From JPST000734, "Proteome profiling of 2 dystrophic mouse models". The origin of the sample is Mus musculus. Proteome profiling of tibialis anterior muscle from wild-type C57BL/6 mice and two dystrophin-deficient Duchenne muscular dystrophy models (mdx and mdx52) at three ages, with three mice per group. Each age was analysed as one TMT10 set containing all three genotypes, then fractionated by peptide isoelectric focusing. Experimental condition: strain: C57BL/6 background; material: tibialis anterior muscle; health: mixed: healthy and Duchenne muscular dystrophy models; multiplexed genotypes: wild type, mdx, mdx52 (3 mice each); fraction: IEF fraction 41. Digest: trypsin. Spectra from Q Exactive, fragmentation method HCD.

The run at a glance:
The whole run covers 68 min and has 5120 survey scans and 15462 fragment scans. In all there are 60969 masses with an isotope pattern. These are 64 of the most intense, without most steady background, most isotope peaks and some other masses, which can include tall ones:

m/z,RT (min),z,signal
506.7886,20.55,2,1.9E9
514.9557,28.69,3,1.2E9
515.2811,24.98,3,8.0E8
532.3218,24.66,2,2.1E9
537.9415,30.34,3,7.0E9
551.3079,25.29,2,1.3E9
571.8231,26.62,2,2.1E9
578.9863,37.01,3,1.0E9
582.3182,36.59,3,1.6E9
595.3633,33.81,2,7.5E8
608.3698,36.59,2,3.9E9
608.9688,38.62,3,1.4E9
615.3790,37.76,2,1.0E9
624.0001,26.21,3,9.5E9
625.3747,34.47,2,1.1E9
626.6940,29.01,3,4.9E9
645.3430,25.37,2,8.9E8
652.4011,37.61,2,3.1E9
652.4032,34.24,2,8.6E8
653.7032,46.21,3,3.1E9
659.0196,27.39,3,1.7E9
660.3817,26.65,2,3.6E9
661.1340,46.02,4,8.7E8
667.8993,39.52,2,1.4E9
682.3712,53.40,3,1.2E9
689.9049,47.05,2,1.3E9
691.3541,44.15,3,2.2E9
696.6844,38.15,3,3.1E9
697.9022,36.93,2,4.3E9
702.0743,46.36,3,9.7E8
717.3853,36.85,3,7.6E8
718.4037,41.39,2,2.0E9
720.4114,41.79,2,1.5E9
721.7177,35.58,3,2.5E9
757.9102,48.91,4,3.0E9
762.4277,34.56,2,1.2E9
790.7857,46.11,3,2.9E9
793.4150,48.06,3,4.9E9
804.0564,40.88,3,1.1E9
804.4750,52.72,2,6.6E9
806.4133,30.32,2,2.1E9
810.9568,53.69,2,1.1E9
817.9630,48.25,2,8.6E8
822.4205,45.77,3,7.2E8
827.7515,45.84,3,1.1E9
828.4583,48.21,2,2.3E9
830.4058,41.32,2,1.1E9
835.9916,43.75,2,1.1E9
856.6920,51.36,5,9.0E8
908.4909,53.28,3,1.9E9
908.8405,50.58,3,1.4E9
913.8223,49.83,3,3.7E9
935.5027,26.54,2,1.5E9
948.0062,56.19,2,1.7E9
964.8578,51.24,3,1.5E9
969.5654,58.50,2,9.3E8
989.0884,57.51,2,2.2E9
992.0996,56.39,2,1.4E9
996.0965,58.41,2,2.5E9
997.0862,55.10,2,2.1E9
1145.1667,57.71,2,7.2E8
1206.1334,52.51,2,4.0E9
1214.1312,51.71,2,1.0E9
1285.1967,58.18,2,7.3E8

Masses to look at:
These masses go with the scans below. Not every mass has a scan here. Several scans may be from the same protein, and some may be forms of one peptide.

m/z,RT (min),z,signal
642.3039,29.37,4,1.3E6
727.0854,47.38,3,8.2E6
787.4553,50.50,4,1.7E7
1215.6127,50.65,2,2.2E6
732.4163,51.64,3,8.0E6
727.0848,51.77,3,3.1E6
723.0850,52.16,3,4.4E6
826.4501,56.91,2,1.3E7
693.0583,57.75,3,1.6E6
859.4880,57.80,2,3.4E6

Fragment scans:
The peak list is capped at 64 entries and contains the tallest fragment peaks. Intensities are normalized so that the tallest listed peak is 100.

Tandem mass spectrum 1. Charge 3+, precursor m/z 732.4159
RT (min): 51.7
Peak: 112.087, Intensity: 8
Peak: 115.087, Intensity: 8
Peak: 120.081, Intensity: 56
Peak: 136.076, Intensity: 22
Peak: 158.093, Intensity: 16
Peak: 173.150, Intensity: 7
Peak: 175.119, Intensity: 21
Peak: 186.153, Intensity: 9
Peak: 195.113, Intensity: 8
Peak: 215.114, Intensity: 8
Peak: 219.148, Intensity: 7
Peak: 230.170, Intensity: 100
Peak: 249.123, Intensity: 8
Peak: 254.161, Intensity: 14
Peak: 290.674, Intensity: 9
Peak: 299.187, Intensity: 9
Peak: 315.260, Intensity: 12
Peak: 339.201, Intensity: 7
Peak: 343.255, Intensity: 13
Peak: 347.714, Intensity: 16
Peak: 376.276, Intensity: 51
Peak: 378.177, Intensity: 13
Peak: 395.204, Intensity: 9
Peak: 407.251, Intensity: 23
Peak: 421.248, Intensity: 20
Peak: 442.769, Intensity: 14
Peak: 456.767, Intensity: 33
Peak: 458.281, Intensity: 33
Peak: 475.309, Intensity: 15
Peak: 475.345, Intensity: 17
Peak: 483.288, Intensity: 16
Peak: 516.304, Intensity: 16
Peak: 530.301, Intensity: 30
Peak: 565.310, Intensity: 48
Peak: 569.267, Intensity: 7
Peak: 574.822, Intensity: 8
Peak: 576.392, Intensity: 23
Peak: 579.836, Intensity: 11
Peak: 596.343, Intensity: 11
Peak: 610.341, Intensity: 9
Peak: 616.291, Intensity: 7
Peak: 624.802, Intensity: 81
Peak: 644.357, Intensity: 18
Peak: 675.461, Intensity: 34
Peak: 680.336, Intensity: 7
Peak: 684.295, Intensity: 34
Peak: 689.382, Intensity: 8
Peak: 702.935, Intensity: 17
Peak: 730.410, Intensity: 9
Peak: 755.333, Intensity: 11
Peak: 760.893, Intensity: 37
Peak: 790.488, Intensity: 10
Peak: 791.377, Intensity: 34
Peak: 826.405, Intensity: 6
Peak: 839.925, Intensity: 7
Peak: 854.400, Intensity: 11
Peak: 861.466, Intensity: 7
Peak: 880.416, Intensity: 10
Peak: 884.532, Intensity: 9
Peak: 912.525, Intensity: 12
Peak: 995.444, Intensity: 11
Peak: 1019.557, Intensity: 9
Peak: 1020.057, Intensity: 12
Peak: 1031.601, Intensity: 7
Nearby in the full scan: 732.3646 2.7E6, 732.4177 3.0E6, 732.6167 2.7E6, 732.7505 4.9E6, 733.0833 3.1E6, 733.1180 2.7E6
Peptide matches: {"(tmt)-LDW(diox)DK(tmt)AWDVTVK(tmt)": 0.80}
Source protein: Glycogen phosphorylase, muscle form (Pygm, Q9WUB3), if the peptide is right
Assignments: 230.170 intact tag, 315.260 a1, 343.255 b1, 376.276 y1, 458.281 b2, 475.345 y2, 574.822 b5++, 576.392 y3, 610.341 b6++, 675.461 y4, 702.935 y8++, 730.410 internal DK(tmt)AW, 760.893 b8++, 790.488 y5, 791.377 b4

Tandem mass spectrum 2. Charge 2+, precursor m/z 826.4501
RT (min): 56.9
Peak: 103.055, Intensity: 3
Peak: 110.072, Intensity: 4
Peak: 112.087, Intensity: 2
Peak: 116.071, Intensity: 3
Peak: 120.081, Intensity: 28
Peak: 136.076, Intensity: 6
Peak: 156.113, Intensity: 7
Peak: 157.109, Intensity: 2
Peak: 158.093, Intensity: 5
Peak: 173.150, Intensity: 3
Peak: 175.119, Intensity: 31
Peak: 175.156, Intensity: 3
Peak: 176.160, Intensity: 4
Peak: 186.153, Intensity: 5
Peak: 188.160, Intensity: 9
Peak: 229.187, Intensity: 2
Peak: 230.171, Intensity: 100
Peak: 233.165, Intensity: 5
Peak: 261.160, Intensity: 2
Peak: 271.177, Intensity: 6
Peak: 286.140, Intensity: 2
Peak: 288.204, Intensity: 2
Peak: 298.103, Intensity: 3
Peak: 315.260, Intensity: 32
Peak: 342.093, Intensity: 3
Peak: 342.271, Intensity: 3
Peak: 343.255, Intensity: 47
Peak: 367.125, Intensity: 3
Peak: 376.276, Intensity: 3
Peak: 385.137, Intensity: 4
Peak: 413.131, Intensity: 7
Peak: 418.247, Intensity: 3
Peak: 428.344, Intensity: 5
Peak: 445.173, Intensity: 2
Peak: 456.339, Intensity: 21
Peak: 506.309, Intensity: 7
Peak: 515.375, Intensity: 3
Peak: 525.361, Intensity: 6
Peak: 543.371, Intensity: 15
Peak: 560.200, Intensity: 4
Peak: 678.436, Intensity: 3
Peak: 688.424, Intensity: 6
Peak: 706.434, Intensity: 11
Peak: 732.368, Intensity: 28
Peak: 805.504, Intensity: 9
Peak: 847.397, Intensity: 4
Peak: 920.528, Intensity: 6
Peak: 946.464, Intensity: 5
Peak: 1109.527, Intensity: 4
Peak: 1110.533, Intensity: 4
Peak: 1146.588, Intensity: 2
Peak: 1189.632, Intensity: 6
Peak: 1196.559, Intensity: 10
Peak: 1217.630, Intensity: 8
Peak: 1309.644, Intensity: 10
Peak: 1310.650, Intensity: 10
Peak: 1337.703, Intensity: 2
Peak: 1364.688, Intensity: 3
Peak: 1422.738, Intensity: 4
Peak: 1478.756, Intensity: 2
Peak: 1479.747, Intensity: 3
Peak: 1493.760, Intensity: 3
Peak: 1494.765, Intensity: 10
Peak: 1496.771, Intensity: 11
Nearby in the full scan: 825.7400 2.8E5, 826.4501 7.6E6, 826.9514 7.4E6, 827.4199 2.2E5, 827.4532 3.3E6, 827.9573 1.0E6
Peptide matches: {"(tmt)-LLSYVDD(-h2o)EAFIR": 0.80, "(tmt)-LLSYVDDE(-h2o)AFIR": 0.10}
The fragments leave the site open.
Source protein: Glycogen phosphorylase, muscle form (Pygm, Q9WUB3)
Assignments, taking the likeliest candidate: 112.087 R-NH3 immonium, 120.081 F immonium, 136.076 Y immonium, 157.109 y1-H2O, 158.093 y1-NH3, 175.119 y1, 230.171 intact tag, 233.165 internal FI-CO, 261.160 internal FI, 271.177 y2-NH3, 288.204 y2, 298.103 internal D(-h2o)EA, 315.260 a1, 342.093 internal DD(-h2o)E, 343.255 b1, 413.131 internal DD(-h2o)EA, 418.247 y3-NH3, 428.344 a2, 445.173 internal D(-h2o)EAF, 456.339 b2, 506.309 y4, 515.375 a3, 525.361 b3-H2O, 543.371 b3, 678.436 a4, 688.424 b4-H2O, 706.434 b4, 732.368 y6, 805.504 b5, 847.397 y7, 920.528 b6, 946.464 y8, 1109.527 y9, 1110.533 y9 13C, 1146.588 b8, 1189.632 a9, 1196.559 y10, 1217.630 b9, 1309.644 y11, 1310.650 y11 13C, 1364.688 b10

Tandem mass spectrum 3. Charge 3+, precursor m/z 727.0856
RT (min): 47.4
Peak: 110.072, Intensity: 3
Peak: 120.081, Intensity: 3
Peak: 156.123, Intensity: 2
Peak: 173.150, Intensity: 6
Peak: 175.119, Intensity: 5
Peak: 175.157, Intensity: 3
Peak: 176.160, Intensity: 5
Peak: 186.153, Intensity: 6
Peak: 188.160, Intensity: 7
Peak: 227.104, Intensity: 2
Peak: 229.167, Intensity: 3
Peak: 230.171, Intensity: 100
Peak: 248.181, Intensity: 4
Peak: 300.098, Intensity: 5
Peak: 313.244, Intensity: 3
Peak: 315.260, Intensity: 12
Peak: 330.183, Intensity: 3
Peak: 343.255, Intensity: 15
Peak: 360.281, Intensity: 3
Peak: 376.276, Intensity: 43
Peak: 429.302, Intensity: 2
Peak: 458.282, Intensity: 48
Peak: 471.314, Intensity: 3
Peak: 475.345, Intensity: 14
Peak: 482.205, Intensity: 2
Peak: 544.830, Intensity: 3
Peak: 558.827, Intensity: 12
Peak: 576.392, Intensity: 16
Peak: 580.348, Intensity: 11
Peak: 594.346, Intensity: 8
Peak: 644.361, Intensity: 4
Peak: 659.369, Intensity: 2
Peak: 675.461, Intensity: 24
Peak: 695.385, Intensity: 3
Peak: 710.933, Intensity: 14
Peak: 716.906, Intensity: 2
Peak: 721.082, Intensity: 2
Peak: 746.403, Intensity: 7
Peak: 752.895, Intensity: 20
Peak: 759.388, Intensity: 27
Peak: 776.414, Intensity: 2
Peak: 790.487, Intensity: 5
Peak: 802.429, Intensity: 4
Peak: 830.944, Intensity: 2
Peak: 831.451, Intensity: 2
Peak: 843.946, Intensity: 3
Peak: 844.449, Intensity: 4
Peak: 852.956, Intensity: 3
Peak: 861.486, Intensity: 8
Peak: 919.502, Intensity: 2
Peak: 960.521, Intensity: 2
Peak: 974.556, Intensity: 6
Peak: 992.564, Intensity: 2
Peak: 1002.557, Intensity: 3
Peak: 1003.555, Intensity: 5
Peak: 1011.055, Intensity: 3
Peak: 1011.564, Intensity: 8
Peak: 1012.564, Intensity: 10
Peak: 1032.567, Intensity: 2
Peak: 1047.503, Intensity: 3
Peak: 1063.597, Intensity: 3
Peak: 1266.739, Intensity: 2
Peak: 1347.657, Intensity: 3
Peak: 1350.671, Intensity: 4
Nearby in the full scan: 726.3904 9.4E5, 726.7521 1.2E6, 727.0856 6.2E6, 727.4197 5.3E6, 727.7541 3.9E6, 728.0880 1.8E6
Peptide matches: {"(tmt)-LDWDK(tmt)AW(ox)DVTVK(tmt)": 0.90}
Source protein: Glycogen phosphorylase, muscle form (Pygm, Q9WUB3)
Assignments: 230.171 intact tag, 315.260 a1, 343.255 b1, 376.276 y1, 429.302 internal K(tmt)A, 458.282 b2, 475.345 y2, 558.827 b5++, 576.392 y3, 594.346 b6++, 644.361 b3, 659.369 internal WDK(tmt), 675.461 y4, 695.385 b7++, 710.933 y8++, 721.082 p-H2O+++, 746.403 internal DK(tmt)AW(ox), 752.895 b8++, 759.388 b4, 790.487 y5, 802.429 b9++, 843.946 b10-H2O++, 844.449 b10-H2O++ 13C, 852.956 b10++, 861.486 y10++, 974.556 y6-H2O, 992.564 y6, 1063.597 y7

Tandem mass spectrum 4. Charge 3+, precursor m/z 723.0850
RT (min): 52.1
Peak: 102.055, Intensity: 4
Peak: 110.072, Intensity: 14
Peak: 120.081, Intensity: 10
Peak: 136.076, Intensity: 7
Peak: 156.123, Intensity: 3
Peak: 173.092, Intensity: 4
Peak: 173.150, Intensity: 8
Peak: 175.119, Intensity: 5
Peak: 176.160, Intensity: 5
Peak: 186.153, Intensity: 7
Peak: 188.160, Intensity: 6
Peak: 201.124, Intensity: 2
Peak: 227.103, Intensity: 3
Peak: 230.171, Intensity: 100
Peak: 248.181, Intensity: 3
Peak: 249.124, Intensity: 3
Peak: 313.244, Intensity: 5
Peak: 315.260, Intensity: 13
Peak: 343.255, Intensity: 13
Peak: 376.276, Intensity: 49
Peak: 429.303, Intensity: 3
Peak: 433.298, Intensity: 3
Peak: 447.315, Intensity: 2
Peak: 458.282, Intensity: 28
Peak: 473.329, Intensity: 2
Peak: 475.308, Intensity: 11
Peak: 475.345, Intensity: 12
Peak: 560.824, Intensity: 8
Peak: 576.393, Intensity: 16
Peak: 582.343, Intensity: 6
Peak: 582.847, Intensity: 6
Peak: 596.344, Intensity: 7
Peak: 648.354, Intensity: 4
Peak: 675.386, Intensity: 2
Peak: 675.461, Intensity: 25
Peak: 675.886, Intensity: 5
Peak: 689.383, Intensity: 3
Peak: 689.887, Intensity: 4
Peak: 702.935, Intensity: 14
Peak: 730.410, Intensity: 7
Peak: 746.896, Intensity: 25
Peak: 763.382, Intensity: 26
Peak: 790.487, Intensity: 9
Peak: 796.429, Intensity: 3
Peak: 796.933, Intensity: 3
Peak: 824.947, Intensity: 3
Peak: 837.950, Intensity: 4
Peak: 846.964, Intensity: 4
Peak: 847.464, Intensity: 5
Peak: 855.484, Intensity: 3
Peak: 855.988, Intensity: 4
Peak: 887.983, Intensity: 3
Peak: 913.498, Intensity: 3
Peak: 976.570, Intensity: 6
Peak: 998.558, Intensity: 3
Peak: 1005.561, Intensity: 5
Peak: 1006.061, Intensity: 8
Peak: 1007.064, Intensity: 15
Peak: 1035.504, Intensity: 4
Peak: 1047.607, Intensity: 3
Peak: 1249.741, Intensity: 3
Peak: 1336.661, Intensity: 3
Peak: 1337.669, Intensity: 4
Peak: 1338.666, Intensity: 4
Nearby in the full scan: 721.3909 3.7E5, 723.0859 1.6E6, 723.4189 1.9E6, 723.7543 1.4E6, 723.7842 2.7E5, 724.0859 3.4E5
Relative to scan 3, the neutral mass is about 12.00 Da lighter. The peaks in common include scan 3's b1, b2, y1, y2, y3, y4 and y5. Shifted by that mass, divided by the ion's charge: that scan's b7++ to 689.383, b8++ to 746.896, b9++ to 796.429, y10++ to 855.484.
Peptide matches: {"(tmt)-LDW(kyn)DK(tmt)AWDVTVK(tmt)": 0.90}
Source protein: Glycogen phosphorylase, muscle form (Pygm, Q9WUB3)
Assignments: 201.124 internal VT, 230.171 intact tag, 315.260 a1, 343.255 b1, 376.276 y1, 429.303 internal K(tmt)A, 458.282 b2, 475.345 y2, 560.824 b5++, 576.393 y3, 596.344 b6++, 648.354 b3, 675.461 y4, 689.383 b7++, 689.887 b7++ 13C, 702.935 y8++, 730.410 internal DK(tmt)AW, 746.896 b8++, 763.382 b4, 790.487 y5, 796.429 b9++, 796.933 b9++ 13C, 837.950 b10-H2O++, 855.484 y10++, 855.988 y10++ 13C, 887.983 b11-NH3++, 976.570 y6, 1047.607 y7

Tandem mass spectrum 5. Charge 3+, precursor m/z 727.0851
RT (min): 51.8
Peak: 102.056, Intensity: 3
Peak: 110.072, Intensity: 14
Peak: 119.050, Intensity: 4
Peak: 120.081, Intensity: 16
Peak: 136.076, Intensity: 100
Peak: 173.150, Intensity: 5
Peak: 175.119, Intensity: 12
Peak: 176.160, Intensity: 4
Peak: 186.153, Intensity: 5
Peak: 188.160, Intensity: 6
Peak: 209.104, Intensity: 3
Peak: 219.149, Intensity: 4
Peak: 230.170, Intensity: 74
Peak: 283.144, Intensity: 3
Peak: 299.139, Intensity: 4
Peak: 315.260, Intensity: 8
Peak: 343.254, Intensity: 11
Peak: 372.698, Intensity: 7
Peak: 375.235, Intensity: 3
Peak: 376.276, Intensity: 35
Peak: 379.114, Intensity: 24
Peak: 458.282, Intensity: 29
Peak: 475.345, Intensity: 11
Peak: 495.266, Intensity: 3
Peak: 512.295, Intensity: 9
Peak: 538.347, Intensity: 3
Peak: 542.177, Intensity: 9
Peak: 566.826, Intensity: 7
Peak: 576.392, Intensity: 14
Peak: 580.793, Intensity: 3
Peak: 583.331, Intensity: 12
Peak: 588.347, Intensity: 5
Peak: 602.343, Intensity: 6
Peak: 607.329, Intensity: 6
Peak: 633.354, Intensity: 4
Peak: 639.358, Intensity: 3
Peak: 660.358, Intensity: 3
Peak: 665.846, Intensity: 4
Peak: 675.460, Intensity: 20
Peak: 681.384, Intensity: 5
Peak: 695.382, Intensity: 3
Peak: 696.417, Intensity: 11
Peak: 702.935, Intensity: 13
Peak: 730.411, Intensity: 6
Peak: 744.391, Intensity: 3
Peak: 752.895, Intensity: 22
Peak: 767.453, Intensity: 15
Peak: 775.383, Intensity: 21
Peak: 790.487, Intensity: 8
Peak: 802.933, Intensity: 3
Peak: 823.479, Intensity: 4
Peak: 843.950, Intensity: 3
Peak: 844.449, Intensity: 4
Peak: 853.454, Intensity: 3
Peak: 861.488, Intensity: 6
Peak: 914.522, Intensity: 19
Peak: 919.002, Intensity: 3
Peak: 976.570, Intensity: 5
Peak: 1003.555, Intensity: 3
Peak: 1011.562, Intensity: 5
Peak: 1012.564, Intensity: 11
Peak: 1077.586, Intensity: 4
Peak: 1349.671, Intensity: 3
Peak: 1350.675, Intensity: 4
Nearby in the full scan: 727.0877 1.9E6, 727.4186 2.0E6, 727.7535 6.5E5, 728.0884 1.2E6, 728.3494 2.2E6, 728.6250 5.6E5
The same precursor as scan 3, but 4 min later. A modification may sit on another residue here, which would move the fragments between the two sites. Shared peaks include that scan's b7++, b8++, y1, y2, y3, y4, y5 and y10++.
Peptide matches: {"(tmt)-LDW(ox)DK(tmt)AWDVTVK(tmt)": 0.90}
Source protein: Glycogen phosphorylase, muscle form (Pygm, Q9WUB3)
Assignments: 230.170 intact tag, 315.260 a1, 343.254 b1, 376.276 y1, 458.282 b2, 475.345 y2, 566.826 b5++, 576.392 y3, 602.343 b6++, 660.358 b3, 675.460 y4, 695.382 b7++, 702.935 y8++, 730.411 internal DK(tmt)AW, 752.895 b8++, 775.383 b4, 790.487 y5, 843.950 b10-H2O++, 844.449 b10-NH3++, 861.488 y10++, 919.002 y11++, 976.570 y6

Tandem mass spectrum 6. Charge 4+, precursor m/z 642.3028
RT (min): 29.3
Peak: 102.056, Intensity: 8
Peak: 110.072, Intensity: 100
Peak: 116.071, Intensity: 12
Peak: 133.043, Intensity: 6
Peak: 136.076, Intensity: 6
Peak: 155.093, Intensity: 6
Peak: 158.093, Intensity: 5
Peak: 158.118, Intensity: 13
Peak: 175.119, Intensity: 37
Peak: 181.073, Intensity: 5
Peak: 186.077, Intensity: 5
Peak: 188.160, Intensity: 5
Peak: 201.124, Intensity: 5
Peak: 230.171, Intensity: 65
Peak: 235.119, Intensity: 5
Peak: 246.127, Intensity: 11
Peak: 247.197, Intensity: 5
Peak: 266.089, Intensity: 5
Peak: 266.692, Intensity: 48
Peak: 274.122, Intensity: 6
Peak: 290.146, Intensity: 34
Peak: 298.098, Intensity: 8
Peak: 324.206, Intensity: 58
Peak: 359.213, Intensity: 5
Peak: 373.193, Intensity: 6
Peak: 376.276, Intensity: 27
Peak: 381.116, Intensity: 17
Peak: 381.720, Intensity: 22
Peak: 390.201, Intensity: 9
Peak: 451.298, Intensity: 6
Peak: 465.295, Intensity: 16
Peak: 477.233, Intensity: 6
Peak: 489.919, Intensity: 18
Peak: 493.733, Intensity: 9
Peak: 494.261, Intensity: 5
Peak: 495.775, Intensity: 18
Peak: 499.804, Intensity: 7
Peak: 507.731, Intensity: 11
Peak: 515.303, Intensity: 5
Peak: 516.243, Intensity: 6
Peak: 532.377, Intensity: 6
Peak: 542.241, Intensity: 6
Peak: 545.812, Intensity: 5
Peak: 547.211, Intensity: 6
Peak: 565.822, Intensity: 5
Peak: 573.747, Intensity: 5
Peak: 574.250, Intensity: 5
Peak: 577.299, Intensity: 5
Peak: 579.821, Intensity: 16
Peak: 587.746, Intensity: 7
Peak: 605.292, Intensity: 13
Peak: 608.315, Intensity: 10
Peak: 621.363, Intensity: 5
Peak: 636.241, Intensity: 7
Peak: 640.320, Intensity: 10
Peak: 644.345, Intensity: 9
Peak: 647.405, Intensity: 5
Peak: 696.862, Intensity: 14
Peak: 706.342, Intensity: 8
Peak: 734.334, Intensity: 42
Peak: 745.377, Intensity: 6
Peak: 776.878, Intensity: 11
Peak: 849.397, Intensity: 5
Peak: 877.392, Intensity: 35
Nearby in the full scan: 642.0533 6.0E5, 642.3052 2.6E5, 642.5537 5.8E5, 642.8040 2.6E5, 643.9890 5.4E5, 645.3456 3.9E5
Peptide matches: {"(tmt)-C(cam)SQEE(me)HC(cam)LSSDLDDDRK(tmt)": 0.85}
Source protein: LIM and cysteine-rich domains protein 1 (Lmcd1, Q8VEE1)
Assignments: 102.056 E immonium, 110.072 H immonium, 133.043 C(cam) immonium, 201.124 internal LS, 230.171 intact tag, 246.127 internal C(cam)L-CO, 266.692 y2++, 274.122 internal C(cam)L, 298.098 internal HC(cam), 324.206 y3++, 376.276 y1, 381.720 y4++, 390.201 b1, 477.233 b2, 495.775 y6++, 507.731 b6++, 532.377 y2, 577.299 a3, 587.746 b7++, 605.292 b3, 640.320 y9++, 647.405 y3, 696.862 y10++, 706.342 a4, 734.334 b4, 776.878 y11++, 849.397 a5, 877.392 b5

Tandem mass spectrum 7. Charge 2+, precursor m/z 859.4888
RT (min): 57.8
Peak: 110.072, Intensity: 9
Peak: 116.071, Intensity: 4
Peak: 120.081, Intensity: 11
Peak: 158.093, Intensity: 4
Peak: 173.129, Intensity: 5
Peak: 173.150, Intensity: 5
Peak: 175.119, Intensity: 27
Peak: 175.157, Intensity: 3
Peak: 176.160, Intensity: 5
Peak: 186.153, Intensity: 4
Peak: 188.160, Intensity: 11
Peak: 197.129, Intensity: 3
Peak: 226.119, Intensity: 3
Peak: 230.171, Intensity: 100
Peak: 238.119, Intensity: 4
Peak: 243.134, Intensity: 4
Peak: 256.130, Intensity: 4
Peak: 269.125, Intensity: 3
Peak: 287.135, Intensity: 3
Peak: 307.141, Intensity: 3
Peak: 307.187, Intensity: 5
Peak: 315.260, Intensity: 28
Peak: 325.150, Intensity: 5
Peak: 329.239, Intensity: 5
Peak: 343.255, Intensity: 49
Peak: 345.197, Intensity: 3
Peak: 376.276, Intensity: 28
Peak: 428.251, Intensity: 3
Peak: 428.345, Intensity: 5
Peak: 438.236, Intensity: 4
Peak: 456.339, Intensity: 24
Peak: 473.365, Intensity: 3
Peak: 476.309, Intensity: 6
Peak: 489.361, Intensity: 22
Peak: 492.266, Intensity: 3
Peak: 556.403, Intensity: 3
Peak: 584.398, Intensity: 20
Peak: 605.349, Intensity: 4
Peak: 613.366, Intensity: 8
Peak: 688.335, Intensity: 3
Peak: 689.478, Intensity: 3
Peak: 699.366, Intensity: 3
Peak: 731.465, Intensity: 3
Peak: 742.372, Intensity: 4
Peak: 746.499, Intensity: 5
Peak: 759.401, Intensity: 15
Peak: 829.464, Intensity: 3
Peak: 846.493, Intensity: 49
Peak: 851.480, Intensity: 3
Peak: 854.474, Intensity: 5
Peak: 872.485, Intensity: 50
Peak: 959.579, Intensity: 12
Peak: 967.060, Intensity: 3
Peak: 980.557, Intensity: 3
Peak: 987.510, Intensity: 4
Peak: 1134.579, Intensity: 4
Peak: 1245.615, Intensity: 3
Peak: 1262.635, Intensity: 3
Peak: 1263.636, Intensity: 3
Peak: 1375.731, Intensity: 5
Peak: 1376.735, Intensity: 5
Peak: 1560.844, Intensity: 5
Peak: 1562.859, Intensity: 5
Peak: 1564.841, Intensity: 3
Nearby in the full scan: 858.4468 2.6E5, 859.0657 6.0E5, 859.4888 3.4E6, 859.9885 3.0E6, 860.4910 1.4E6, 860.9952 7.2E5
Peptide matches: {"(tmt)-LLQFDLPGTSLER": 0.99}
Source protein: Centrosome-associated protein 350 (Cep350, E9Q309)
Assignments: 120.081 F immonium, 158.093 y1-NH3, 175.119 y1, 230.171 intact tag, 238.119 internal PGT-H2O, 243.134 internal LE, 256.130 internal PGT, 287.135 y2-NH3, 315.260 a1, 343.255 b1, 428.345 a2, 456.339 b2, 556.403 a3, 584.398 b3, 731.465 b4, 742.372 y7-NH3, 759.401 y7, 829.464 b5-NH3, 846.493 b5, 854.474 y8-H2O, 872.485 y8, 959.579 b6, 987.510 y9, 1134.579 y10, 1245.615 y11-NH3, 1262.635 y11, 1263.636 y11 13C, 1375.731 y12, 1376.735 y12 13C

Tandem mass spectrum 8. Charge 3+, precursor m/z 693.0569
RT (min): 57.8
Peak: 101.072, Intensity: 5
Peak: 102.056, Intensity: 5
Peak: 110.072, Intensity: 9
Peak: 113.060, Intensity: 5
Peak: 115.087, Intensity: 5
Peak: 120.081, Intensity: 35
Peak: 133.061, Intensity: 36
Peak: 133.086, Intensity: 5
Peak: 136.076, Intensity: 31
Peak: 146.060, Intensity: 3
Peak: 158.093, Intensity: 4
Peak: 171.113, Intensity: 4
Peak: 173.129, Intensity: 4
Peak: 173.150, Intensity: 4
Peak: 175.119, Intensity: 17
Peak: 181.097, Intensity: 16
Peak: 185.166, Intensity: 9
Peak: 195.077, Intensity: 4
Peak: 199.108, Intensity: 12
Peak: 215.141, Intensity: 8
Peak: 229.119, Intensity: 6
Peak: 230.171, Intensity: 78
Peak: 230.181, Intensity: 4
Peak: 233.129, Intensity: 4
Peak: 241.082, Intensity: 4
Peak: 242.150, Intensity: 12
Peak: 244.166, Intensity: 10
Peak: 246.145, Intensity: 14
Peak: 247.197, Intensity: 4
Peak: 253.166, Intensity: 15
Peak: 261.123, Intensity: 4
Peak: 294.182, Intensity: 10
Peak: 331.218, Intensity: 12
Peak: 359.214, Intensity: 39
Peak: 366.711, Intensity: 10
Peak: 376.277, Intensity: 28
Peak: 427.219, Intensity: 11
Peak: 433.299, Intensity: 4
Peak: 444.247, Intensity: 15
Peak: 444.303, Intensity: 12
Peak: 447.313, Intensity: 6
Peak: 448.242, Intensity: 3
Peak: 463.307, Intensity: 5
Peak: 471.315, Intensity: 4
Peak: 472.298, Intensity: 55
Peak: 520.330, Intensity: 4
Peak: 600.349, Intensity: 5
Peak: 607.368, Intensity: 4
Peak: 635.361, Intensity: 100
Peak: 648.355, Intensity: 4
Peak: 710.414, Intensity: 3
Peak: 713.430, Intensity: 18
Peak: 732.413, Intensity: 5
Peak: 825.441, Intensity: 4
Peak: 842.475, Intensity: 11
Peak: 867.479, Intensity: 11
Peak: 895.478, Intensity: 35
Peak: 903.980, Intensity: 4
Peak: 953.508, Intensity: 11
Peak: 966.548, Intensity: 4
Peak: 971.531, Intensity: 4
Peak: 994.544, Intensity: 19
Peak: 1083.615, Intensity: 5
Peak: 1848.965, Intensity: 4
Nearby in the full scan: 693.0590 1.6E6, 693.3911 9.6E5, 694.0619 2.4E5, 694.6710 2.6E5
Peptide matches: {"(tmt)-EIYPYVIQELRPTLN": 0.99}
Source protein: Cytochrome c oxidase subunit 5A, mitochondrial (Cox5a, P12787)
Assignments: 101.072 Q immonium, 102.056 E immonium, 133.061 y1, 136.076 Y immonium, 171.113 internal PT-CO, 181.097 internal PT-H2O, 199.108 internal PT, 215.141 internal TL, 229.119 y2-NH3, 230.171 intact tag, 233.129 internal YP-CO, 242.150 internal IQ, 246.145 y2, 261.123 internal YP, 331.218 a1, 359.214 b1, 427.219 y4-NH3, 444.247 y4, 444.303 a2, 472.298 b2, 600.349 y5, 607.368 a3, 635.361 b3, 713.430 y6, 732.413 b4, 825.441 y7-NH3, 842.475 y7, 867.479 a5, 895.478 b5, 953.508 y8-NH3, 966.548 a6, 994.544 b6, 1083.615 y9

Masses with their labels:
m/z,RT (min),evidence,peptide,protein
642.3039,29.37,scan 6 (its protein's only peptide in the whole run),(tmt)-C(cam)SQEE(me)HC(cam)LSSDLDDDRK(tmt),Lmcd1 (rests on one peptide)
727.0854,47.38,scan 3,(tmt)-LDWDK(tmt)AW(ox)DVTVK(tmt),Pygm
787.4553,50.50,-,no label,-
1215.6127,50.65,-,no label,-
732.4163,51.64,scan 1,(tmt)-LDW(diox)DK(tmt)AWDVTVK(tmt) (uncertain),"Pygm, if the peptide is right"
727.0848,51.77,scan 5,(tmt)-LDW(ox)DK(tmt)AWDVTVK(tmt),Pygm
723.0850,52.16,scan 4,(tmt)-LDW(kyn)DK(tmt)AWDVTVK(tmt),Pygm
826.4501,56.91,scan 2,(tmt)-LLSYVDD(-h2o)EAFIR (site uncertain),Pygm
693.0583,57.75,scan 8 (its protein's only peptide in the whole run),(tmt)-EIYPYVIQELRPTLN,Cox5a (rests on one peptide)
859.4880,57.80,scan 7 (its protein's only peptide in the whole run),(tmt)-LLQFDLPGTSLER,Cep350 (rests on one peptide)

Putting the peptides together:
- Scans 2, 3, 4 and 5: 2 peptides of Glycogen phosphorylase, muscle form (Pygm, Q9WUB3). These scans cover residues 360-371 and 522-533 of its 842 residues. Scan 1 may belong here too.